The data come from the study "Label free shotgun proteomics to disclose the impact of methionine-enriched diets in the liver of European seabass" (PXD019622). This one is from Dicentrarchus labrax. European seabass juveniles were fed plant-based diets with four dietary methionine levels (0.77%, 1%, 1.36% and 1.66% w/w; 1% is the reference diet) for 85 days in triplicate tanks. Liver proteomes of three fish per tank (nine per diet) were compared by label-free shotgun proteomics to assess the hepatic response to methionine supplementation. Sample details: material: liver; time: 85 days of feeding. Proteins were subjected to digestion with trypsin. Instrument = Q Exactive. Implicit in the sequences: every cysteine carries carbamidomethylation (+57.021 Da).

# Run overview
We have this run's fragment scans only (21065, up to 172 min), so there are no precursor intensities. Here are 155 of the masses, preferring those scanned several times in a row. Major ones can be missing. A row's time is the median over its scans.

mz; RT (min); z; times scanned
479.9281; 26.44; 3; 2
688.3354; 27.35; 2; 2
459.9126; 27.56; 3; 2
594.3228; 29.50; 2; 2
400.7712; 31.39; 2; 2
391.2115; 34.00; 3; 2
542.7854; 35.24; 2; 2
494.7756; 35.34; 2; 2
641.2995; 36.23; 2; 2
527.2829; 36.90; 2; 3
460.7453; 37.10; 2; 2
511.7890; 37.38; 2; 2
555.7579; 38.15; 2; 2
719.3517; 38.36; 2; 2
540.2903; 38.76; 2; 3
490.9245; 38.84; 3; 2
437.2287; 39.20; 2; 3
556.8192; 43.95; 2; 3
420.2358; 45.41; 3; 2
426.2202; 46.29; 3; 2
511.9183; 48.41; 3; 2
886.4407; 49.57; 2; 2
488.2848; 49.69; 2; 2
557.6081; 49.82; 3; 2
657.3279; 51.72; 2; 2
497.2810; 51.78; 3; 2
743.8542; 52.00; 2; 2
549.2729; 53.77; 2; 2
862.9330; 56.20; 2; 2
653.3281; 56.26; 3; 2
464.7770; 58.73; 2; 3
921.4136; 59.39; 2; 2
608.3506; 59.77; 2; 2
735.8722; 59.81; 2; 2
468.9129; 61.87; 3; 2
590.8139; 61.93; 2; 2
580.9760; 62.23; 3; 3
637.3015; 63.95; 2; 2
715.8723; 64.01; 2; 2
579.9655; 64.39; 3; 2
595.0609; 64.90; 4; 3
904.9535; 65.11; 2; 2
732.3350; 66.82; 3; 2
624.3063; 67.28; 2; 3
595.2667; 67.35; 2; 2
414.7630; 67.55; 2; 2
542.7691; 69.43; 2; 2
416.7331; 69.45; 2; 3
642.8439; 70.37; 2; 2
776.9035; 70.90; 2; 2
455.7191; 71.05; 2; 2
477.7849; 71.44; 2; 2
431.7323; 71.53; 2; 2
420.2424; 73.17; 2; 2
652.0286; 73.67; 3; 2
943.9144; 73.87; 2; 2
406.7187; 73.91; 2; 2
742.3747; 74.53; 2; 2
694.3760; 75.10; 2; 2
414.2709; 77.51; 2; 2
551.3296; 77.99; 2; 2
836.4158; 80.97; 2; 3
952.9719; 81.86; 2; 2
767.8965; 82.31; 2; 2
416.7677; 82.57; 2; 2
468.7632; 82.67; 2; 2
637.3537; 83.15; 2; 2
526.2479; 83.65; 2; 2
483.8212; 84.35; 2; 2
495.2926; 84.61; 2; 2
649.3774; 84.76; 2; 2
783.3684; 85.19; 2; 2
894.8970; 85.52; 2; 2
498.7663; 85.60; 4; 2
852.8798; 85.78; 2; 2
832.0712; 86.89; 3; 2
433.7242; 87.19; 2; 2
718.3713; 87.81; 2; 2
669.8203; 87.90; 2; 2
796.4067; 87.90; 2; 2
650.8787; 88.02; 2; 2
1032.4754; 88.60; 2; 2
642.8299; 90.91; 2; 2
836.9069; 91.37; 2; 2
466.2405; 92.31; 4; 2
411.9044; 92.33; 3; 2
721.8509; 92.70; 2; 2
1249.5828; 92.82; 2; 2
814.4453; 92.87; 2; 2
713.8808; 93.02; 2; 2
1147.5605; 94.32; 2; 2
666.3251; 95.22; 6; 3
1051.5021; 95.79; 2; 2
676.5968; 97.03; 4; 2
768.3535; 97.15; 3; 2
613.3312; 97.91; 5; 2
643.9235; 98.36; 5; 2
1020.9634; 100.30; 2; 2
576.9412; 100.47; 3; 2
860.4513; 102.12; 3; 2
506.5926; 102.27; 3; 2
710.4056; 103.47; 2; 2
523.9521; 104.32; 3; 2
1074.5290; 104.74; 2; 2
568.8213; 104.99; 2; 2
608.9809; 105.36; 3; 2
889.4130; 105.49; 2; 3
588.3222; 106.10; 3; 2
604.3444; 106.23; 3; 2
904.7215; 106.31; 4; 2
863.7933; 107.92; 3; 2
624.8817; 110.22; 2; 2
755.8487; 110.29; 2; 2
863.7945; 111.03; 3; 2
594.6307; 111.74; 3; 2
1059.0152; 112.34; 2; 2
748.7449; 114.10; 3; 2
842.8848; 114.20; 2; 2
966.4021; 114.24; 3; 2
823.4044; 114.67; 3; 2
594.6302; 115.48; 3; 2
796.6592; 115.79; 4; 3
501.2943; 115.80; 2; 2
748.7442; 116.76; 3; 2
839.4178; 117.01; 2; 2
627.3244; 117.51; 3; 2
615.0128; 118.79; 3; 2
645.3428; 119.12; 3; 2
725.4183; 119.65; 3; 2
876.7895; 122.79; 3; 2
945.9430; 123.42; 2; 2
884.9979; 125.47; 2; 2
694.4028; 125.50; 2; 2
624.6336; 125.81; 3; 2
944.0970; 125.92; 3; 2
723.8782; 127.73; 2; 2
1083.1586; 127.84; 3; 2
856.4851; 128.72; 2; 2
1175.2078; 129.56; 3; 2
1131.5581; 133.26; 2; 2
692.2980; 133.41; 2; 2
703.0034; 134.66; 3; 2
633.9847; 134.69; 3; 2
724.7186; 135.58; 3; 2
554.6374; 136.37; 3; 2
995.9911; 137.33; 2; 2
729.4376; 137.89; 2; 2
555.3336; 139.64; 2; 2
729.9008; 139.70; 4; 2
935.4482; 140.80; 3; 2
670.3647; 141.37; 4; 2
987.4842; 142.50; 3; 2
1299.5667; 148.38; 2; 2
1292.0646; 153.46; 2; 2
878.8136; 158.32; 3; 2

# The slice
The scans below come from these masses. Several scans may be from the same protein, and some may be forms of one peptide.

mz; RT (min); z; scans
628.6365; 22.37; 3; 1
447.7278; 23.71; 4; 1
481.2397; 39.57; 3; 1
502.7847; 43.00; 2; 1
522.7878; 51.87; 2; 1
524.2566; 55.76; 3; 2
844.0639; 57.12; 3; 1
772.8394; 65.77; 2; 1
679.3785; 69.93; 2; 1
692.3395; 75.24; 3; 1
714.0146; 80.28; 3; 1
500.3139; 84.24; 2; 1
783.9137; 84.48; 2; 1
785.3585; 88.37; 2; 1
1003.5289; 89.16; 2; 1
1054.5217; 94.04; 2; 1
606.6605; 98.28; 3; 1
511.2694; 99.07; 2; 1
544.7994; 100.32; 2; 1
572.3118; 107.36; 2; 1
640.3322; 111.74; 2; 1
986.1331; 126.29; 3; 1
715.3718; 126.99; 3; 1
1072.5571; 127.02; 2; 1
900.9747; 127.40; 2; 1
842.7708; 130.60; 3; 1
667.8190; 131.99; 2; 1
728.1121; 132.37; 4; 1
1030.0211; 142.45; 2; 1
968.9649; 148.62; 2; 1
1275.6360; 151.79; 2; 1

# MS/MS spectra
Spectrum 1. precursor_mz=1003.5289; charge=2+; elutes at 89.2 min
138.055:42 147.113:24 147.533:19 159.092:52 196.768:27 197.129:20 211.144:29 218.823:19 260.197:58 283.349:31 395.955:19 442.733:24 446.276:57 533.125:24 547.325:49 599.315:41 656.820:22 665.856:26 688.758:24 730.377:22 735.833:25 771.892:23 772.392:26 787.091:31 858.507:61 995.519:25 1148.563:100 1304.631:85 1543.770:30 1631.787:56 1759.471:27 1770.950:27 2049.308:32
Ranking: {"REALEKEYEPLTTWLK": 0.90}
Protein: Endoplasmin (A0A8C4HS86)
Assigned peaks: {"1148.563": "b(9)", "858.507": "y(7)", "260.197": "y(2)", "446.276": "y(3)", "159.092": "immonium W", "547.325": "y(4)", "599.315": "b(5)", "1543.770": "b(13)-NH3", "211.144": "int(PL)", "772.392": "b(13)-NH3++", "147.113": "y(1)", "771.892": "b(13)-H2O++", "730.377": "b(12)++"}

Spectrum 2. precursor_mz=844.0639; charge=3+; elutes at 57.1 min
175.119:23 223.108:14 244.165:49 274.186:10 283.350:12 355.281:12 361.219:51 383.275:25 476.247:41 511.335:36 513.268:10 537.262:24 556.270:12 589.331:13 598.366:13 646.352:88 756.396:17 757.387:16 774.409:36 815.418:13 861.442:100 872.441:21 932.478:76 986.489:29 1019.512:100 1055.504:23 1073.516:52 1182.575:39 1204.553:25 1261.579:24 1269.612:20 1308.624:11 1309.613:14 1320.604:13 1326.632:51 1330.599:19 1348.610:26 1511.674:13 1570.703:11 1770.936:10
Ranking: {"RILQSCGGNSMGSYSASQGIDSVR": 0.99}
Protein: alanine transaminase (gpt, A0A8C4HGV0)
Assigned peaks: {"1019.512": "y(10)", "861.442": "y(8)", "646.352": "y(6)", "932.478": "y(9)", "1073.516": "b(10)", "361.219": "y(3)", "1326.632": "y(13)", "476.247": "y(4)", "1182.575": "y(11)", "774.409": "y(7)", "511.335": "b(4)", "986.489": "b(9)", "1348.610": "b(13)", "1204.553": "b(11)", "383.275": "b(3)", "537.262": "b(10)++", "1261.579": "b(12)", "1055.504": "b(10)-H2O", "175.119": "y(1)", "872.441": "b(8)", "1269.612": "y(12)", "1330.599": "b(13)-H2O", "756.396": "y(7)-H2O", "757.387": "y(7)-NH3", "1309.613": "y(13)-NH3", "598.366": "b(5)", "815.418": "b(7)", "589.331": "y(5)", "1511.674": "b(14)", "355.281": "a(3)", "1308.624": "y(13)-H2O", "274.186": "y(2)"}

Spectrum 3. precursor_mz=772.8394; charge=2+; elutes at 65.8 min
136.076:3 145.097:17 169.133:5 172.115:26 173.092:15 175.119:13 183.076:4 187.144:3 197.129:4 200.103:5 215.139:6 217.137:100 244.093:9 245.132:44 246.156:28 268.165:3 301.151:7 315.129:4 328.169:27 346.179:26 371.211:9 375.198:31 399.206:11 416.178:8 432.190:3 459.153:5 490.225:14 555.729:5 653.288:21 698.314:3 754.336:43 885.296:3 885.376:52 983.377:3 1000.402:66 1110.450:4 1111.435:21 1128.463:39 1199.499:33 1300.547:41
Ranking: {"MLTAQDMTYDEAR": 0.99}
Protein: Spectrin beta chain (LOC127373463, A0A8C4NTF0)
Assigned peaks: {"217.137": "a(2)", "1000.402": "y(8)", "885.376": "y(7)", "245.132": "b(2)", "754.336": "y(6)", "1300.547": "y(11)", "1128.463": "y(9)", "1199.499": "y(10)", "375.198": "y(3)", "246.156": "y(2)", "328.169": "b(3)-H2O", "346.179": "b(3)", "653.288": "y(5)", "1111.435": "y(9)-NH3", "145.097": "int(TA-CO)", "173.092": "int(TA)", "490.225": "y(4)", "175.119": "y(1)", "399.206": "b(4)-H2O", "244.093": "int(QD)", "416.178": "int(TAQD)", "301.151": "int(TAQ)", "215.139": "int(LT)", "200.103": "int(AQ)", "555.729": "y(9)-H2O++", "197.129": "int(LT-H2O)", "1110.450": "y(9)-H2O", "315.129": "int(AQD)", "983.377": "y(8)-NH3", "136.076": "immonium Y", "698.314": "y(12)-H2O++", "187.144": "int(LT-CO)"}

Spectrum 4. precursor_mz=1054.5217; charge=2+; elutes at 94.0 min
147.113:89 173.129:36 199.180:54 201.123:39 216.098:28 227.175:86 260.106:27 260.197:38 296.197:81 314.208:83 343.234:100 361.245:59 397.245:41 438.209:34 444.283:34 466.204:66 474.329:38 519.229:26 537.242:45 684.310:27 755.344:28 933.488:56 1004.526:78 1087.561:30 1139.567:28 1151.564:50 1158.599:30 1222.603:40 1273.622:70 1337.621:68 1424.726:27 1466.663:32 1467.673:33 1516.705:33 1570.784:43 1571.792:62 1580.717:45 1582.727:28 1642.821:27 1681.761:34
Ranking: {"LLSLTNEDAM[Oxidation]ASNEELTIK": 0.99}
Protein: Endoplasmin (A0A8C4HS86)
Assigned peaks: {"343.234": "y(3)-H2O", "147.113": "y(1)", "227.175": "b(2)", "314.208": "b(3)", "296.197": "b(3)-H2O", "1004.526": "y(9)", "1273.622": "y(12)-CH4SO", "1337.621": "y(12)", "361.245": "y(3)", "933.488": "y(8)", "199.180": "a(2)", "1151.564": "y(10)", "1580.717": "y(14)", "1222.603": "y(11)", "201.123": "int(LS)", "474.329": "y(4)", "260.197": "y(2)", "173.129": "int(LS-CO)", "1681.761": "y(15)", "1516.705": "y(14)-CH4SO", "1467.673": "y(13) M+1", "1466.663": "y(13)", "1087.561": "y(10)-CH4SO", "1158.599": "y(11)-CH4SO", "216.098": "int(TN)"}

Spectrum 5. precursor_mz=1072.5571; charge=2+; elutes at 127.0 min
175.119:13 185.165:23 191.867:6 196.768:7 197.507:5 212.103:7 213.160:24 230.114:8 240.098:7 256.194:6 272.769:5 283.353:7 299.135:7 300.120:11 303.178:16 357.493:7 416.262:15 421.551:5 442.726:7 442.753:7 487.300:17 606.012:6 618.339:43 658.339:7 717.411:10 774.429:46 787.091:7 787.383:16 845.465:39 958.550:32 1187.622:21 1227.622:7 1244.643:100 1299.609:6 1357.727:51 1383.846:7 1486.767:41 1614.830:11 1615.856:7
Ranking: {"VIESTQELGNDLAGVMALQR": 0.99}
Protein: Spectrin beta chain (LOC127373463, A0A8C4NTF0)
Assigned peaks: {"1244.643": "y(12)", "1357.727": "y(13)", "774.429": "y(7)", "618.339": "y(5)", "1486.767": "y(14)", "845.465": "y(8)", "958.550": "y(9)", "213.160": "b(2)", "185.165": "a(2)", "1187.622": "y(11)", "487.300": "y(4)", "787.383": "b(7)", "303.178": "y(2)", "416.262": "y(3)", "175.119": "y(1)", "1614.830": "y(15)", "717.411": "y(6)", "230.114": "int(TQ)", "1227.622": "y(12)-NH3", "658.339": "b(6)", "212.103": "int(TQ-H2O)"}

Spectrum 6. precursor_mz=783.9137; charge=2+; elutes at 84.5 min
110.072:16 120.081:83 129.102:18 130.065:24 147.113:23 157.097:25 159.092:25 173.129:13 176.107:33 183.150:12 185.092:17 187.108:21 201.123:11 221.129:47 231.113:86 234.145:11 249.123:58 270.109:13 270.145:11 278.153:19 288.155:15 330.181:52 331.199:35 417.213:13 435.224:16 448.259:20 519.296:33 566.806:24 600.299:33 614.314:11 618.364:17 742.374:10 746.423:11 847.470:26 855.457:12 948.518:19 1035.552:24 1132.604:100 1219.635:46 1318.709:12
Ranking: {"FTVSPSTTQVAGIMK": 0.99}
Protein: F-actin-capping protein subunit alpha (A0A8C4HZ21)
Assigned peaks: {"1132.604": "y(11)", "231.113": "b(2)-H2O", "120.081": "immonium F", "249.123": "b(2)", "330.181": "b(3)-H2O", "221.129": "a(2)", "1219.635": "y(12)", "519.296": "y(5)", "847.470": "y(8)", "157.097": "int(SP-CO)", "1035.552": "y(10)", "566.806": "y(11)++", "147.113": "y(1)", "187.108": "int(VS)", "448.259": "y(4)", "278.153": "y(2)", "948.518": "y(9)", "129.102": "y(1)-H2O", "185.092": "int(SP)", "618.364": "y(6)", "435.224": "b(4)", "288.155": "int(TVS)", "417.213": "b(4)-H2O", "173.129": "int(TV-CO)", "1318.709": "y(13)", "201.123": "int(TV)", "270.145": "int(TVS-H2O)", "746.423": "y(7)", "614.314": "int(PSTTQV)"}

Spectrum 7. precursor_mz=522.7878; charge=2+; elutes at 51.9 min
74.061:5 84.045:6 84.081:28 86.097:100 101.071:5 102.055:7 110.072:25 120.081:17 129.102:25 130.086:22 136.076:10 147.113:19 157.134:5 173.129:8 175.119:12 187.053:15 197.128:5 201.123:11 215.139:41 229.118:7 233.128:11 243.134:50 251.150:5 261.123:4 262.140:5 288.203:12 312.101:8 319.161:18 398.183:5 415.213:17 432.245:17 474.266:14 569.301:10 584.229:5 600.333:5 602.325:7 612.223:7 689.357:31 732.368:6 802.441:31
Ranking: {"LELSQGELR": 0.99}
Protein: Kinectin 1 (ktn1, A0A8C4E2Z8)
Assigned peaks: {"86.097": "immonium L/I", "243.134": "b(2)", "215.139": "a(2)", "689.357": "y(6)", "802.441": "y(7)", "474.266": "y(4)", "288.203": "y(2)", "175.119": "y(1)", "201.123": "int(LS)", "173.129": "int(LS-CO)", "102.055": "immonium E", "602.325": "y(5)", "84.045": "immonium E-H2O", "101.071": "immonium Q"}

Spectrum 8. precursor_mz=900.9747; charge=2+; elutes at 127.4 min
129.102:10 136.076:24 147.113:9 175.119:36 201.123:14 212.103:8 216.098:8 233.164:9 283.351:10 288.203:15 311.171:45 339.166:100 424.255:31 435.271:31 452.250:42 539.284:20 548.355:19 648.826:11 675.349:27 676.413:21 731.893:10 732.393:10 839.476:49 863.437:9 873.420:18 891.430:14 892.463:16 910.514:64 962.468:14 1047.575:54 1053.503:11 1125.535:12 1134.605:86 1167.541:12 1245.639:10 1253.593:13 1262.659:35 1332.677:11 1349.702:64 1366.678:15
Ranking: {"[Gln->pyro-Glu]-QNLLSQSHAYQLFLR": 0.99}
Protein: Spectrin beta chain (LOC127373463, A0A8C4NTF0)
Assigned peaks: {"339.166": "b(3)", "1134.605": "y(9)", "910.514": "y(7)", "1349.702": "y(11)", "1047.575": "y(8)", "839.476": "y(6)", "311.171": "a(3)", "452.250": "b(4)", "175.119": "y(1)", "1262.659": "y(10)", "424.255": "a(4)", "435.271": "y(3)", "675.349": "y(11)++", "136.076": "immonium Y", "676.413": "y(5)", "539.284": "b(5)", "548.355": "y(4)", "873.420": "b(8)-H2O", "892.463": "precursor-NH3++", "288.203": "y(2)", "1366.678": "b(12)", "201.123": "int(LS)", "962.468": "b(9)", "891.430": "b(8)", "1253.593": "b(11)", "1125.535": "b(10)", "1332.677": "y(11)-NH3", "1245.639": "y(10)-NH3", "732.393": "y(12)++ M+1", "731.893": "y(12)++", "863.437": "a(8)", "216.098": "int(SQ)"}

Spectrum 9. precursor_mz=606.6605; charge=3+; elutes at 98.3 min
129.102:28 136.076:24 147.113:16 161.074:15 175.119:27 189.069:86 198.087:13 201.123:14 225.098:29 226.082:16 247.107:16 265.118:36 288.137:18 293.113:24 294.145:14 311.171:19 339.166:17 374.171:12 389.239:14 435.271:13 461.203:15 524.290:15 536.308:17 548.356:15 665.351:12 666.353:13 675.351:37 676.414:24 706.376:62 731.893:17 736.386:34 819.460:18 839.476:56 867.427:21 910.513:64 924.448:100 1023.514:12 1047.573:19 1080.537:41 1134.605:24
Relative to scan 8, this peptide measures about 17.02 Da heavier. Recurring here: scan 8's y(4), y(5), y(6), y(7), y(8), y(9), y(11)++ and y(12)++.
Ranking: {"QNLLSQSHAYQLFLR": 0.99}
Protein: Spectrin beta chain (LOC127373463, A0A8C4NTF0)
Assigned peaks: {"910.513": "y(7)", "839.476": "y(6)", "675.351": "y(11)++", "225.098": "b(2)-H2O", "175.119": "y(1)", "1134.605": "y(9)", "676.414": "y(5)", "136.076": "immonium Y", "1047.573": "y(8)", "339.166": "b(3)-NH3", "731.893": "y(12)++", "226.082": "b(2)-NH3", "548.356": "y(4)", "524.290": "y(8)++", "435.271": "y(3)", "666.353": "b(6)-H2O"}

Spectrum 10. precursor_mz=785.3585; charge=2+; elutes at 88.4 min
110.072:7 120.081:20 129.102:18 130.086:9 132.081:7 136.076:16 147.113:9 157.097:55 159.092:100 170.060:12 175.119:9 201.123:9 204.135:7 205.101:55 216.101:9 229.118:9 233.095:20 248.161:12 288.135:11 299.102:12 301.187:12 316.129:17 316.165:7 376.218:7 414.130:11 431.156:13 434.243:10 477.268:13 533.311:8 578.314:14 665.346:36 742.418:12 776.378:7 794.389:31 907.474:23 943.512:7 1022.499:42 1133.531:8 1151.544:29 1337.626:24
Ranking: {"TMWEDLESTTQTK": 0.99}
Protein: Spectrin beta chain (LOC127373463, A0A8C4NTF0)
Assigned peaks: {"159.092": "immonium W", "205.101": "a(2)", "1022.499": "y(9)", "665.346": "y(6)", "794.389": "y(7)", "1151.544": "y(10)", "1337.626": "y(11)", "907.474": "y(8)", "233.095": "b(2)", "129.102": "y(1)-H2O", "316.129": "int(WE)", "578.314": "y(5)", "477.268": "y(4)", "431.156": "int(WED)", "248.161": "y(2)", "288.135": "int(WE-CO)", "147.113": "y(1)", "229.118": "int(DL)", "201.123": "int(DL-CO)", "130.086": "y(1)-NH3", "1133.531": "y(10)-H2O", "376.218": "y(3)", "776.378": "y(7)-H2O"}

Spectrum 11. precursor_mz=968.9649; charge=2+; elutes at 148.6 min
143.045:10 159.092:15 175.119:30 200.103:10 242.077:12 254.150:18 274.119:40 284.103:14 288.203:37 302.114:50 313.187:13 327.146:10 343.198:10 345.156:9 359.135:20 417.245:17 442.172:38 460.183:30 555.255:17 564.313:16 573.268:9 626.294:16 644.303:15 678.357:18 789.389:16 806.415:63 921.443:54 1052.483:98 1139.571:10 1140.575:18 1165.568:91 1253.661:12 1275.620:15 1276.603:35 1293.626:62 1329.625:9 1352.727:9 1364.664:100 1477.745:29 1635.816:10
Ranking: {"DWGTLAQLMDQNFELR": 0.99}
Protein: Glucuronokinase with putative uridyl pyrophosphorylase (A0A8C4DY47)
Assigned peaks: {"1364.664": "y(11)", "1052.483": "y(8)", "1165.568": "y(9)", "806.415": "y(6)", "1293.626": "y(10)", "921.443": "y(7)", "302.114": "b(2)", "274.119": "a(2)", "442.172": "b(4)-H2O", "288.203": "y(2)", "1276.603": "y(10)-NH3", "175.119": "y(1)", "460.183": "b(4)", "1477.745": "y(12)", "359.135": "b(3)", "678.357": "y(5)", "417.245": "y(3)", "555.255": "b(5)-H2O", "564.313": "y(4)", "626.294": "b(6)-H2O", "789.389": "y(6)-NH3", "1275.620": "y(10)-H2O", "159.092": "immonium W", "644.303": "b(6)", "284.103": "b(2)-H2O", "313.187": "int(LAQ)", "200.103": "int(AQ)", "327.146": "int(WGT-H2O)", "1635.816": "y(14)", "343.198": "int(GTLA)", "345.156": "int(WGT)", "573.268": "b(5)"}

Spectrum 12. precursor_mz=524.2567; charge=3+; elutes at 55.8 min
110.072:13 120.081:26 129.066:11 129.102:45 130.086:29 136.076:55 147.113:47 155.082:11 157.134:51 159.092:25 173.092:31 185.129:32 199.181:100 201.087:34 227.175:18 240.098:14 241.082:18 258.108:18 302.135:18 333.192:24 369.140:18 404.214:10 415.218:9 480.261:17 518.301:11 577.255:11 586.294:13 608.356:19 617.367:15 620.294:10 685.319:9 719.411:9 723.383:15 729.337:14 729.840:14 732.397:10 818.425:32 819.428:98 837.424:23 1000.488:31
Ranking: {"IAEEQYNDKFWK": 0.99}
Protein: Endoplasmin (A0A8C4HS86)
Assigned peaks: {"136.076": "immonium Y", "157.134": "a(2)", "147.113": "y(1)", "129.102": "y(1)-H2O", "201.087": "int(AE)", "185.129": "b(2)", "1000.488": "y(7)", "173.092": "int(AE-CO)", "130.086": "y(1)-NH3", "120.081": "immonium F", "159.092": "immonium W", "333.192": "y(2)", "837.424": "y(6)", "608.356": "y(4)", "258.108": "int(EQ)", "480.261": "y(3)", "723.383": "y(5)", "240.098": "int(EQ-H2O)", "729.337": "y(11)++", "729.840": "y(11)++ M+1", "620.294": "y(9)-H2O++"}

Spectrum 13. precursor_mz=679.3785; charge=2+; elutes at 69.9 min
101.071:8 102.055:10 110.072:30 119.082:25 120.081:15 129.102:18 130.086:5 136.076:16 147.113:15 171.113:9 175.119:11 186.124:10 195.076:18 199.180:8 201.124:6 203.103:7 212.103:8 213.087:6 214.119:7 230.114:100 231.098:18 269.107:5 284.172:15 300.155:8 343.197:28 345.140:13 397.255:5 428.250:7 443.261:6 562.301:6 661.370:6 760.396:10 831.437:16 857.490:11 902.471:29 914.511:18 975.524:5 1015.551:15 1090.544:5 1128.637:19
Ranking: {"TQILAASFELHK": 0.99}
Protein: Spectrin beta chain (LOC127373463, A0A8C4NTF0)
Assigned peaks: {"230.114": "b(2)", "110.072": "immonium H", "902.471": "y(8)", "343.197": "b(3)", "1128.637": "y(10)", "129.102": "y(1)-H2O", "831.437": "y(7)", "147.113": "y(1)", "284.172": "y(2)", "120.081": "immonium F", "1015.551": "y(9)", "760.396": "y(6)", "102.055": "immonium E", "101.071": "immonium Q", "212.103": "b(2)-H2O", "213.087": "b(2)-NH3", "397.255": "y(3)", "130.086": "y(1)-NH3"}

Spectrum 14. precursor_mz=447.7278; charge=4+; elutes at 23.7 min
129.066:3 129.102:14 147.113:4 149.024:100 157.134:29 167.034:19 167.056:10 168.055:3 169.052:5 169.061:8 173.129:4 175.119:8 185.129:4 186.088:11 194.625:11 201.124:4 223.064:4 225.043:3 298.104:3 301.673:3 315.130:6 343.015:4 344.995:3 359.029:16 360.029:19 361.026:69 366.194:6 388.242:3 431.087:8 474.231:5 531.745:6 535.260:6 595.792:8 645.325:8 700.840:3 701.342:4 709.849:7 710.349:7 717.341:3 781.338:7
Ranking: {"ALGQEVKDTDEVDGRR": 0.99}
Protein: a variant or close relative of Spectrin beta chain (LOC127373463, A0A8C4NTF0)
Assigned peaks: {"157.134": "a(2)", "194.625": "y(3)++", "645.325": "y(11)++", "175.119": "y(1)", "595.792": "y(10)++", "710.349": "y(12)++ M+1", "709.849": "y(12)++", "315.130": "int(GQE)", "531.745": "y(9)++", "366.194": "y(6)++", "535.260": "y(14)+++", "474.231": "y(8)++", "185.129": "b(2)", "301.673": "y(5)++", "388.242": "y(3)"}

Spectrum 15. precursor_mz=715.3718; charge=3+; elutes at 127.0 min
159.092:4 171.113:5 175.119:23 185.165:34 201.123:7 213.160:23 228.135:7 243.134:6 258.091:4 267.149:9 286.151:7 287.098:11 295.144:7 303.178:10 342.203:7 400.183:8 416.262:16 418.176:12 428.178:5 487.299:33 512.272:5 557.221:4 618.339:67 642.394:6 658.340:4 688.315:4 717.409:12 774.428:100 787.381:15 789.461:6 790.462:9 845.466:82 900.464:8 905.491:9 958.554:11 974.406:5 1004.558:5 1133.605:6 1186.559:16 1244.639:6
Same neutral mass as scan 5, at another charge and at about the same time. Shared peaks include that scan's y(3), y(4), y(5), y(6), y(7), y(8), y(9) and y(12).
Ranking: {"VIESTQELGNDLAGVMALQR": 0.99}
Protein: Spectrin beta chain (LOC127373463, A0A8C4NTF0)
Assigned peaks: {"774.428": "y(7)", "845.466": "y(8)", "618.339": "y(5)", "185.165": "a(2)", "487.299": "y(4)", "175.119": "y(1)", "213.160": "b(2)", "1186.559": "b(11)", "416.262": "y(3)", "787.381": "b(7)", "717.409": "y(6)", "958.554": "y(9)", "287.098": "int(GND)", "303.178": "y(2)", "400.183": "int(LGND)", "900.464": "b(8)", "342.203": "b(3)", "228.135": "int(AGV)", "286.151": "y(2)-NH3", "243.134": "int(IE)", "1244.639": "y(12)", "512.272": "b(5)-H2O", "171.113": "int(LG)", "658.340": "b(6)"}

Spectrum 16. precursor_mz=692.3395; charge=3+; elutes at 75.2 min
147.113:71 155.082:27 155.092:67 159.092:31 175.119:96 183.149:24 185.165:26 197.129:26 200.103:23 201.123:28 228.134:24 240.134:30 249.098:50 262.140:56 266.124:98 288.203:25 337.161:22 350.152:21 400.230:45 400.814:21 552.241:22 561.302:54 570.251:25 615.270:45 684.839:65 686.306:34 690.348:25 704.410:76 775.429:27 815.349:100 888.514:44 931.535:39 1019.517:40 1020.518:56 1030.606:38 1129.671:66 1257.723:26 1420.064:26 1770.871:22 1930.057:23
Ranking: {"HQAFMAELQSNKEWLDK": 0.99}
Protein: Spectrin beta chain (LOC127373463, A0A8C4NTF0)
Assigned peaks: {"815.349": "b(7)", "266.124": "b(2)", "147.113": "y(1)", "262.140": "y(2)", "561.302": "y(4)", "249.098": "b(2)-NH3", "615.270": "b(5)", "1019.517": "y(8)", "686.306": "b(6)", "159.092": "immonium W", "690.348": "y(5)", "337.161": "b(3)", "350.152": "int(AFM)"}

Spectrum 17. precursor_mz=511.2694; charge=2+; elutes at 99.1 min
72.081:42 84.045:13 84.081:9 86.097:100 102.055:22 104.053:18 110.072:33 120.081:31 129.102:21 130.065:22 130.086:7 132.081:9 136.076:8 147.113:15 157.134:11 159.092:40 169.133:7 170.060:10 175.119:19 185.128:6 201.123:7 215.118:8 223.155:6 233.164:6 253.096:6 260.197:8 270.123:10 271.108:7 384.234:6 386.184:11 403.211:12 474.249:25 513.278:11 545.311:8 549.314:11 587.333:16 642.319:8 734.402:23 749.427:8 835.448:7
Ranking: {"WTFIAPMR": 0.99}
Protein: Influenza virus NS1A binding protein a (ivns1abpa, A0A8C4IV89)
Assigned peaks: {"86.097": "immonium L/I", "159.092": "immonium W", "120.081": "immonium F", "474.249": "y(4)", "734.402": "y(6)", "175.119": "y(1)", "104.053": "immonium M", "587.333": "y(5)", "403.211": "y(3)", "386.184": "y(3)-NH3", "157.134": "int(IA-CO)", "270.123": "b(2)-H2O", "835.448": "y(7)", "185.128": "int(IA)"}

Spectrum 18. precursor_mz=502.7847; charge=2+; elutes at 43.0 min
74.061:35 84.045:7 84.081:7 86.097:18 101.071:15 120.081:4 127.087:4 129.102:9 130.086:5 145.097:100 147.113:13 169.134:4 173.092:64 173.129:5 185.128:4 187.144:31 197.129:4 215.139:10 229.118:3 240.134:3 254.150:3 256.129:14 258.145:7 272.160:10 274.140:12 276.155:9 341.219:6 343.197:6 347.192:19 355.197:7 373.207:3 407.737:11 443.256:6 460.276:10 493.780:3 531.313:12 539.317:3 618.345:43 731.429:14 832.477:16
Ranking: {"TATLSALAEK": 0.99}
Protein: alanine transaminase (gpt, A0A8C4HGV0)
Assigned peaks: {"145.097": "a(2)", "173.092": "b(2)", "618.345": "y(6)", "74.061": "a(1)", "187.144": "int(TL-CO)", "347.192": "y(3)", "86.097": "immonium L/I", "832.477": "y(8)", "256.129": "b(3)-H2O", "731.429": "y(7)", "147.113": "y(1)", "274.140": "b(3)", "531.313": "y(5)", "407.737": "y(8)-H2O++", "272.160": "int(LSA)", "215.139": "int(TL)", "460.276": "y(4)", "276.155": "y(2)", "129.102": "y(1)-H2O", "84.081": "immonium K-NH3", "258.145": "y(2)-H2O", "84.045": "immonium E-H2O", "343.197": "int(SALA)", "130.086": "y(1)-NH3", "185.128": "int(AL)", "197.129": "int(TL-H2O)", "373.207": "int(ATLS)", "254.150": "int(LSA-H2O)", "493.780": "precursor-H2O++"}

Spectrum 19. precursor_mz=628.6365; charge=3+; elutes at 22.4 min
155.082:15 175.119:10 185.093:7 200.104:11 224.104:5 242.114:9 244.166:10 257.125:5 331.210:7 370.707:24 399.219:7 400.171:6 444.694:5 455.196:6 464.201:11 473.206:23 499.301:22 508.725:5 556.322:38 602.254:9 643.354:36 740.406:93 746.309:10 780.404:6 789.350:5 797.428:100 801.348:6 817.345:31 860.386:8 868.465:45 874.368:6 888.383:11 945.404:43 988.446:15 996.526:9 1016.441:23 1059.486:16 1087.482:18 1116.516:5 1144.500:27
Ranking: {"SGDRGESGAAGAAGPSGPAGVR": 0.99}
Protein: Collagen type I alpha 3 chain (COL1A3, E6ZHW3)
Assigned peaks: {"797.428": "y(9)", "740.406": "y(8)", "868.465": "y(10)", "945.404": "b(11)", "556.322": "y(6)", "643.354": "y(7)", "817.345": "b(9)", "1144.500": "b(14)", "370.707": "y(8)++", "473.206": "b(5)", "1016.441": "b(12)", "499.301": "y(5)", "1087.482": "b(13)", "1059.486": "a(13)", "155.082": "int(GP)", "988.446": "a(12)", "200.104": "int(GAA)", "464.201": "b(11)-H2O++", "888.383": "b(10)", "746.309": "b(8)", "175.119": "y(1)", "996.526": "y(12)", "602.254": "b(6)", "242.114": "int(GPS)", "860.386": "a(10)", "185.093": "int(PS)", "399.219": "y(9)++", "331.210": "y(3)", "400.171": "b(9)-H2O++", "780.404": "y(9)-NH3", "508.725": "b(12)++", "224.104": "int(GPS-H2O)", "789.350": "a(9)", "444.694": "b(10)++", "257.125": "int(GAAG)"}

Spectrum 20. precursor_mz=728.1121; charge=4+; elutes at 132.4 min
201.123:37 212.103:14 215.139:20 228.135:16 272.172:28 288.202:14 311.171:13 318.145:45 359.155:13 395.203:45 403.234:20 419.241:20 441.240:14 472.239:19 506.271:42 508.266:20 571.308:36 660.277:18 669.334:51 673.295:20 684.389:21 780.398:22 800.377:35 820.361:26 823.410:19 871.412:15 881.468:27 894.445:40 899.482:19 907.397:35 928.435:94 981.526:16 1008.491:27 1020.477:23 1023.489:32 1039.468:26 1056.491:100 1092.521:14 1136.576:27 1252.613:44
Ranking: {"LTEQVLNTVQGISCNPVQGAMYSFPR": 0.99}
Protein: alanine transaminase (gpt, A0A8C4HGV0)
Assigned peaks: {"1056.491": "y(9)", "928.435": "y(8)", "669.334": "y(5)", "1252.613": "y(11)", "506.271": "y(4)", "201.123": "int(TV)", "571.308": "b(5)", "800.377": "y(6)", "272.172": "y(2)", "881.468": "b(8)-H2O", "1039.468": "y(9)-NH3", "684.389": "b(6)", "215.139": "b(2)", "419.241": "y(3)", "899.482": "b(8)", "472.239": "b(4)", "981.526": "b(9)-NH3", "228.135": "int(QV)", "871.412": "y(7)", "212.103": "int(NP)", "311.171": "int(NPV)", "359.155": "int(TEQ)"}

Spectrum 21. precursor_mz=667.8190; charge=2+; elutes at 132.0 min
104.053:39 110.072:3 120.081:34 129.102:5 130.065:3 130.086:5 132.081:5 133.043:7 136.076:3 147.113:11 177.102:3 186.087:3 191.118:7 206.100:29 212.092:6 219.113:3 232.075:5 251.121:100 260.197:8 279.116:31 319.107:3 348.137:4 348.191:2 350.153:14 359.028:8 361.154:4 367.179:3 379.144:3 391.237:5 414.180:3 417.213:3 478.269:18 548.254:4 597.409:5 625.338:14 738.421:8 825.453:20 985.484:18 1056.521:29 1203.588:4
Ranking: {"MFACSLFSMIK": 0.99}
Protein: Annexin (anxa5b, A0A8C4I3G3)
Assigned peaks: {"251.121": "a(2)", "104.053": "immonium M", "120.081": "immonium F", "279.116": "b(2)", "1056.521": "y(9)", "825.453": "y(7)", "985.484": "y(8)", "478.269": "y(4)", "625.338": "y(5)", "350.153": "b(3)", "147.113": "y(1)", "738.421": "y(6)", "260.197": "y(2)", "191.118": "int(FA-CO)", "133.043": "immonium C(cam)", "129.102": "y(1)-H2O", "391.237": "y(3)", "130.086": "y(1)-NH3", "232.075": "int(AC)", "361.154": "int(CSL)", "1203.588": "y(10)", "219.113": "int(FA)", "379.144": "int(FAC)", "319.107": "int(ACS)", "348.191": "int(SLF)"}

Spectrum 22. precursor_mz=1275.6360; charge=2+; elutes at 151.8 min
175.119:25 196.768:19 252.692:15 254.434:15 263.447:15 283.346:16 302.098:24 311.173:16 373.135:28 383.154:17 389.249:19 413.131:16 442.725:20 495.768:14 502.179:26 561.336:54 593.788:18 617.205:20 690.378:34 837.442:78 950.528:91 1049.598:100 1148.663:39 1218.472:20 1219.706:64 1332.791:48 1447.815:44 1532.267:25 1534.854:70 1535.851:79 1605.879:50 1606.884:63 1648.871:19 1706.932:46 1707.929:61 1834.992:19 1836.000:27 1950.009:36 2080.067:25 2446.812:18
Ranking: {"VN[Deamidated]ADAEDQTASDLAVVLFETATLR": 0.85, "something unlisted": 0.15}
Protein: Endoplasmin (A0A8C4HS86)
Assigned peaks: {"1049.598": "y(9)", "950.528": "y(8)", "1535.851": "y(14) M+1", "837.442": "y(7)", "1534.854": "y(14)", "1219.706": "y(11)", "1606.884": "y(15) M+1", "1707.929": "y(16) M+1", "561.336": "y(5)", "1605.879": "y(15)", "1332.791": "y(12)", "1706.932": "y(16)", "1447.815": "y(13)", "1148.663": "y(10)", "1950.009": "y(18)", "690.378": "y(6)", "373.135": "int(EDQ)", "1836.000": "y(17) M+1", "175.119": "y(1)", "302.098": "int(N[Deamidated]AD)", "1218.472": "b(12)", "1834.992": "y(17)", "389.249": "y(3)", "383.154": "b(4)-H2O"}

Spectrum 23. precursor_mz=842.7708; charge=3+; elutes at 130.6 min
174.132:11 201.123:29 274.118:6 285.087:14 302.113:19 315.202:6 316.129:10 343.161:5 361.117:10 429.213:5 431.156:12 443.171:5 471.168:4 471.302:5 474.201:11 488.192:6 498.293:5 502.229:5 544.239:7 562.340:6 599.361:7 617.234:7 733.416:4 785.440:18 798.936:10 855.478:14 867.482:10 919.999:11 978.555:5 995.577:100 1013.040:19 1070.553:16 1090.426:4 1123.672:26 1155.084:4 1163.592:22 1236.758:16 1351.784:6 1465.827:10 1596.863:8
Ranking: {"TVWDWELMNDIKPIWQRPAK": 0.99}
Protein: Endoplasmin (A0A8C4HS86)
Assigned peaks: {"995.577": "y(8)", "201.123": "b(2)", "1123.672": "y(9)", "1163.592": "y(18)++", "1013.040": "y(16)++", "302.113": "int(WD)", "785.440": "y(6)", "1070.553": "y(17)++", "1236.758": "y(10)", "855.478": "y(14)++", "431.156": "int(DWE)", "474.201": "int(LMND)", "919.999": "y(15)++", "361.117": "int(MND)", "798.936": "y(13)++", "316.129": "int(WE)", "1465.827": "y(12)", "1596.863": "y(13)", "599.361": "y(5)", "544.239": "int(DWEL)", "617.234": "int(WDWE)", "1351.784": "y(11)", "562.340": "y(9)++", "488.192": "int(WDW)", "274.118": "int(WD-CO)", "315.202": "y(3)", "429.213": "int(WEL)", "498.293": "y(8)++", "502.229": "b(4)", "978.555": "y(8)-NH3", "471.302": "y(4)", "343.161": "int(NDI)", "733.416": "y(12)++", "1155.084": "b(18)++"}

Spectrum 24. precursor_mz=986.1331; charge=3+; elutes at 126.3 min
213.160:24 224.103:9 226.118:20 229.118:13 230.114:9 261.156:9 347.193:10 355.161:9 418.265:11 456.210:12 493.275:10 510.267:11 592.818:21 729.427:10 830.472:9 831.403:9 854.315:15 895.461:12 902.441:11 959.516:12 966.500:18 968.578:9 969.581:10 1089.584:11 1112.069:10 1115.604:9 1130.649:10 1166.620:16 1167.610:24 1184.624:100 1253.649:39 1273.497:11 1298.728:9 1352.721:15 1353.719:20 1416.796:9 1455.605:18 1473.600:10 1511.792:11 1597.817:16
Ranking: {"VEMGTSSHN[Deamidated]DVDLSWIPQETLNQINK": 0.75, "something unlisted": 0.25}
Protein: Translocon-associated protein subunit alpha (A0A8P4KQ96), if the peptide is right
Assigned peaks: {"1184.624": "y(10)", "1167.610": "y(10)-NH3", "592.818": "y(10)++", "226.118": "int(PQ)", "1455.605": "b(14)-H2O", "1166.620": "y(10)-H2O", "229.118": "b(2)", "456.210": "int(PQET)", "959.516": "y(8)", "1273.497": "b(12)", "1473.600": "b(14)", "729.427": "y(6)", "355.161": "int(PQE)", "830.472": "y(7)", "261.156": "y(2)"}

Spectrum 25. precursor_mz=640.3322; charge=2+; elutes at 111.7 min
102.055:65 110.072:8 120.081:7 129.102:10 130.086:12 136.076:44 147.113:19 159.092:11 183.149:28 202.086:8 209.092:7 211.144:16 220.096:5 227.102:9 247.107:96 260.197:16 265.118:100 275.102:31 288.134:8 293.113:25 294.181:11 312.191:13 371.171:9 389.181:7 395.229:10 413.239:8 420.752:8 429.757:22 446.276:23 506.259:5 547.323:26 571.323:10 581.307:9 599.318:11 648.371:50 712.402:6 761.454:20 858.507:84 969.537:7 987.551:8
Compared with scan 1, this peptide measures about 726.39 Da lighter. Recurring here: that scan's y(1), y(2), y(3), y(4) and y(7).
Ranking: {"EYEPLTTWLK": 0.99}
Protein: Endoplasmin (A0A8C4HS86)
Assigned peaks: {"265.118": "a(2)", "858.507": "y(7)", "102.055": "a(1)", "648.371": "y(5)", "136.076": "immonium Y", "275.102": "b(2)-H2O", "183.149": "int(PL-CO)", "547.323": "y(4)", "293.113": "b(2)", "446.276": "y(3)", "429.757": "y(7)++", "761.454": "y(6)", "147.113": "y(1)", "211.144": "int(PL)", "260.197": "y(2)", "312.191": "int(PLT)", "130.086": "y(1)-NH3", "599.318": "int(PLTTW)", "294.181": "int(PLT-H2O)", "159.092": "immonium W", "129.102": "y(1)-H2O", "371.171": "int(TTW-H2O)", "227.102": "int(EP)", "987.551": "y(8)", "288.134": "int(TW)", "420.752": "y(7)-H2O++", "413.239": "int(PLTT)", "969.537": "y(8)-H2O", "209.092": "int(EP-H2O)", "389.181": "int(TTW)", "712.402": "int(PLTTWL)"}

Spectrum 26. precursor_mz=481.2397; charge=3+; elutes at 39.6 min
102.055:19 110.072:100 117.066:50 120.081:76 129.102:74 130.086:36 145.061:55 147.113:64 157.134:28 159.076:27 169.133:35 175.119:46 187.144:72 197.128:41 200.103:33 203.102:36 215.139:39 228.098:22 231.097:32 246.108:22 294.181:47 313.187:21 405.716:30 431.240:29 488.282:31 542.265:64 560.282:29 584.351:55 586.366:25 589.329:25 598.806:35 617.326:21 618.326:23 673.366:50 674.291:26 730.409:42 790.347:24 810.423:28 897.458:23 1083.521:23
Ranking: {"SGTLDASHLEHFK": 0.99}
Protein: Apolipoprotein M (A0A8P4KDX2)
Assigned peaks: {"110.072": "immonium H", "120.081": "immonium F", "129.102": "y(1)-H2O", "187.144": "int(TL-CO)", "542.265": "y(9)++", "147.113": "y(1)", "145.061": "b(2)", "117.066": "a(2)", "673.366": "y(5)", "294.181": "y(2)", "197.128": "int(TL-H2O)", "215.139": "int(TL)", "130.086": "y(1)-NH3", "598.806": "y(10)++", "405.716": "y(6)++", "560.282": "y(4)", "431.240": "y(3)", "810.423": "y(6)", "159.076": "int(GT)", "1083.521": "y(9)", "897.458": "y(7)", "246.108": "b(3)", "228.098": "b(3)-H2O", "102.055": "immonium E"}

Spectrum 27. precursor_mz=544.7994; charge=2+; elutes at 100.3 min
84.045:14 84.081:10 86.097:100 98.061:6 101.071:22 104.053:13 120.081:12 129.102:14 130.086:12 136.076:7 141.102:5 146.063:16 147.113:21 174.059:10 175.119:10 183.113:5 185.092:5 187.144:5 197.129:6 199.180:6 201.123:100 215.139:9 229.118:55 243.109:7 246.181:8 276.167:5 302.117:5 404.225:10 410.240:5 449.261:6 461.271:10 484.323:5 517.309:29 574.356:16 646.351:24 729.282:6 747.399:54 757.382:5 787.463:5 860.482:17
Ranking: {"DLLTELQTR": 0.99}
Protein: Kinectin 1 (ktn1, A0A8C4E2Z8)
Assigned peaks: {"86.097": "immonium L/I", "201.123": "a(2)", "229.118": "b(2)", "747.399": "y(6)", "517.309": "y(4)", "646.351": "y(5)", "101.071": "immonium Q", "860.482": "y(7)", "84.045": "immonium E-H2O", "175.119": "y(1)", "404.225": "y(3)", "215.139": "int(LT)", "197.129": "int(LT-H2O)", "276.167": "y(2)", "187.144": "int(LT-CO)"}

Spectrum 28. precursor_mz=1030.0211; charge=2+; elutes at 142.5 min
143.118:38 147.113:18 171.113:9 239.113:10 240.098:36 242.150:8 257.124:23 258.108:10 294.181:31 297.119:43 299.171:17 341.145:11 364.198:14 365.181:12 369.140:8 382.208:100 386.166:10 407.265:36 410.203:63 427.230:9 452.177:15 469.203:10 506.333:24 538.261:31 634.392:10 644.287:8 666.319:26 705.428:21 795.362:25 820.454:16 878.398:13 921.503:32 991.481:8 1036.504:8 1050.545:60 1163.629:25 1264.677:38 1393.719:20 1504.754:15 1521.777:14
Ranking: {"[Gln->pyro-Glu]-QQGIQQETIETDAQVLFK": 0.99}
Protein: Annexin (anxa5b, A0A8C4I3G3)
Assigned peaks: {"382.208": "a(4)", "410.203": "b(4)", "1050.545": "y(9)", "297.119": "b(3)", "1264.677": "y(11)", "143.118": "int(GI-CO)", "240.098": "b(2)", "407.265": "y(3)", "921.503": "y(8)", "538.261": "b(5)", "294.181": "y(2)", "666.319": "b(6)", "795.362": "b(7)", "1163.629": "y(10)", "506.333": "y(4)", "257.124": "int(QQ)", "705.428": "y(6)", "1393.719": "y(12)", "147.113": "y(1)", "299.171": "int(QGI)", "820.454": "y(7)", "1504.754": "y(13)-NH3", "1521.777": "y(13)", "878.398": "b(8)-H2O", "634.392": "y(5)", "386.166": "int(QQE)", "258.108": "int(QE)", "427.230": "int(QGIQ)", "171.113": "int(GI)", "991.481": "b(9)-H2O", "242.150": "int(IQ)"}

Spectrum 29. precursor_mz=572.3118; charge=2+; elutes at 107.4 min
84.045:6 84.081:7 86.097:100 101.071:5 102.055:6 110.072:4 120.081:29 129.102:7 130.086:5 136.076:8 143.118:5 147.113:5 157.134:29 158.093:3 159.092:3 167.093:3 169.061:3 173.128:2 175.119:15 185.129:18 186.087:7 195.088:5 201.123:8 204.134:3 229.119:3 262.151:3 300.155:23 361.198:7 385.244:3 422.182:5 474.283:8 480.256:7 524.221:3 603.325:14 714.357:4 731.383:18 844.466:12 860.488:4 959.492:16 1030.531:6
Ranking: {"LADLQELWR": 0.99}
Protein: a variant or close relative of Spectrin beta chain (LOC127373463, A0A8C4NTF0)
Assigned peaks: {"86.097": "immonium L/I", "157.134": "a(2)", "300.155": "b(3)", "185.129": "b(2)", "731.383": "y(5)", "959.492": "y(7)", "175.119": "y(1)", "603.325": "y(4)", "844.466": "y(6)", "201.123": "int(DL-CO)", "474.283": "y(3)", "361.198": "y(2)", "480.256": "y(7)++", "102.055": "immonium E", "84.045": "immonium E-H2O", "1030.531": "y(8)", "101.071": "immonium Q", "714.357": "y(5)-NH3", "229.119": "int(DL)", "159.092": "immonium W", "158.093": "y(1)-NH3"}

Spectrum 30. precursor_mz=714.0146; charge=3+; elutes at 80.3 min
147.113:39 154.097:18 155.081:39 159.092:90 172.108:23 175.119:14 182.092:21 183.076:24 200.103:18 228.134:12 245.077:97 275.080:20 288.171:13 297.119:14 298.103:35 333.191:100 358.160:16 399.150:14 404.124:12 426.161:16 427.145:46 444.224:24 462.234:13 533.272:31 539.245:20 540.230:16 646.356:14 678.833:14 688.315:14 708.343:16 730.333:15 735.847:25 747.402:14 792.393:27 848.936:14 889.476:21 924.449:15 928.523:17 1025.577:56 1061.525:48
Ranking: {"QADELINTGHGDAATIAEWK": 0.99}
Protein: Spectrin beta chain (LOC127373463, A0A8C4NTF0)
Assigned peaks: {"333.191": "y(2)", "245.077": "int(DE)", "159.092": "immonium W", "1061.525": "y(10)", "427.145": "b(4)-NH3", "147.113": "y(1)", "298.103": "b(3)-NH3", "533.272": "y(4)", "792.393": "y(15)++", "735.847": "y(14)++", "444.224": "y(3)-H2O", "183.076": "b(2)-NH3", "172.108": "a(2)", "889.476": "y(8)", "182.092": "b(2)-H2O", "539.245": "b(5)-H2O", "200.103": "b(2)", "358.160": "int(DEL)", "708.343": "precursor-NH3+++", "426.161": "b(4)-H2O", "540.230": "b(5)-NH3", "924.449": "b(9)-H2O", "688.315": "b(14)-H2O++", "848.936": "y(16)++", "646.356": "y(5)", "747.402": "y(6)", "678.833": "y(13)++", "297.119": "b(3)-H2O", "462.234": "y(3)", "228.134": "int(IN)"}

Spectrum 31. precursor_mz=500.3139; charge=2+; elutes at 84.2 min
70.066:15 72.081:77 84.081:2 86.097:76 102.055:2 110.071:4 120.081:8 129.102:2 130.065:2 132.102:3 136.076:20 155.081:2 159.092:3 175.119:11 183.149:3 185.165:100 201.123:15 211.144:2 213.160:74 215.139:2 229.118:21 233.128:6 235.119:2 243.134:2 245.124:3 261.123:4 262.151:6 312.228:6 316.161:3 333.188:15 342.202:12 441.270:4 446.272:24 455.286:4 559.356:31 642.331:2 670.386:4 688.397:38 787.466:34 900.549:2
Ranking: {"VLVEILASR": 0.99}
Protein: Annexin (anxa5b, A0A8C4I3G3)
Assigned peaks: {"185.165": "a(2)", "72.081": "immonium V", "86.097": "immonium L/I", "213.160": "b(2)", "688.397": "y(6)", "787.466": "y(7)", "559.356": "y(5)", "446.272": "y(4)", "229.118": "int(VE)", "333.188": "y(3)", "201.123": "int(VE-CO)", "342.202": "int(LVE)", "175.119": "y(1)", "262.151": "y(2)", "312.228": "b(3)", "455.286": "int(LVEI)", "441.270": "b(4)", "670.386": "y(6)-H2O", "316.161": "y(3)-NH3", "245.124": "y(2)-NH3", "102.055": "immonium E", "900.549": "y(8)", "215.139": "int(EI-CO)", "243.134": "int(EI)"}

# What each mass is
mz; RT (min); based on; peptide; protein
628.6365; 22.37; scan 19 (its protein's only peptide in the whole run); SGDRGESGAAGAAGPSGPAGVR; COL1A3 (rests on one peptide)
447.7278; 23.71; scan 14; ALGQEVKDTDEVDGRR; a variant or close relative of Spectrin beta chain (A0A8C4NTF0)
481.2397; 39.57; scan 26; SGTLDASHLEHFK; Apolipoprotein M (A0A8P4KDX2)
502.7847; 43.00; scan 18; TATLSALAEK; gpt
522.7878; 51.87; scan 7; LELSQGELR; ktn1
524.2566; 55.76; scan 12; IAEEQYNDKFWK; Endoplasmin (A0A8C4HS86)
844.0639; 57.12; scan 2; RILQSCGGNSMGSYSASQGIDSVR; gpt
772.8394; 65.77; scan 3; MLTAQDMTYDEAR; Spectrin beta chain (A0A8C4NTF0)
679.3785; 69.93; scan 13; TQILAASFELHK; Spectrin beta chain (A0A8C4NTF0)
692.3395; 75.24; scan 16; HQAFMAELQSNKEWLDK; Spectrin beta chain (A0A8C4NTF0)
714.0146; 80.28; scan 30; QADELINTGHGDAATIAEWK; Spectrin beta chain (A0A8C4NTF0)
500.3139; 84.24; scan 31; VLVEILASR; anxa5b
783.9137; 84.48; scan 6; FTVSPSTTQVAGIMK; F-actin-capping protein subunit alpha (A0A8C4HZ21)
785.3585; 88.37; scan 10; TMWEDLESTTQTK; Spectrin beta chain (A0A8C4NTF0)
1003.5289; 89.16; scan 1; REALEKEYEPLTTWLK; Endoplasmin (A0A8C4HS86)
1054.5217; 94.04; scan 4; LLSLTNEDAM[Oxidation]ASNEELTIK; Endoplasmin (A0A8C4HS86)
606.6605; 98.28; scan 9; QNLLSQSHAYQLFLR; Spectrin beta chain (A0A8C4NTF0)
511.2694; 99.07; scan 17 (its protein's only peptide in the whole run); WTFIAPMR; ivns1abpa (rests on one peptide)
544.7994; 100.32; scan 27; DLLTELQTR; ktn1
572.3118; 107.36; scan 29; LADLQELWR; a variant or close relative of Spectrin beta chain (A0A8C4NTF0)
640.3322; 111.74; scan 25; EYEPLTTWLK; Endoplasmin (A0A8C4HS86)
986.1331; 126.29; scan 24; VEMGTSSHN[Deamidated]DVDLSWIPQETLNQINK (uncertain); Translocon-associated protein subunit alpha (A0A8P4KQ96), if the peptide is right
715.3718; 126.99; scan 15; VIESTQELGNDLAGVMALQR; Spectrin beta chain (A0A8C4NTF0)
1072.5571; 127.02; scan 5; VIESTQELGNDLAGVMALQR; Spectrin beta chain (A0A8C4NTF0)
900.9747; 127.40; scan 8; [Gln->pyro-Glu]-QNLLSQSHAYQLFLR; Spectrin beta chain (A0A8C4NTF0)
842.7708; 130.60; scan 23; TVWDWELMNDIKPIWQRPAK; Endoplasmin (A0A8C4HS86)
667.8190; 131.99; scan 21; MFACSLFSMIK; anxa5b
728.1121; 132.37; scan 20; LTEQVLNTVQGISCNPVQGAMYSFPR; gpt
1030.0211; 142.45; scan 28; [Gln->pyro-Glu]-QQGIQQETIETDAQVLFK; anxa5b
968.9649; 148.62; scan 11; DWGTLAQLMDQNFELR; Glucuronokinase with putative uridyl pyrophosphorylase (A0A8C4DY47)
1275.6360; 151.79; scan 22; VN[Deamidated]ADAEDQTASDLAVVLFETATLR; Endoplasmin (A0A8C4HS86)

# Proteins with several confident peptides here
- Scans 1, 4, 12, 22, 23 and 25: 6 peptides of Endoplasmin (A0A8C4HS86). These scans cover residues 117-135, 332-351, 478-489, 611-626 and 704-727 of its 801 residues.
- Scans 2, 18 and 20: 3 peptides of alanine transaminase (gpt, A0A8C4HGV0). These scans cover residues 188-211, 457-466 and 469-494 of its 573 residues.
- Scans 3, 5, 8, 9, 10, 13, 14, 15, 16, 29 and 30: 9 peptides of Spectrin beta chain (LOC127373463, A0A8C4NTF0) or of its close relatives.
- Scans 7 and 27: 2 peptides of Kinectin 1 (ktn1, A0A8C4E2Z8). These scans cover residues 1080-1088 and 1143-1151 of its 1274 residues.
- Scans 21, 28 and 31: 3 peptides of Annexin (anxa5b, A0A8C4I3G3). These scans cover residues 107-115, 160-177 and 287-297 of its 317 residues.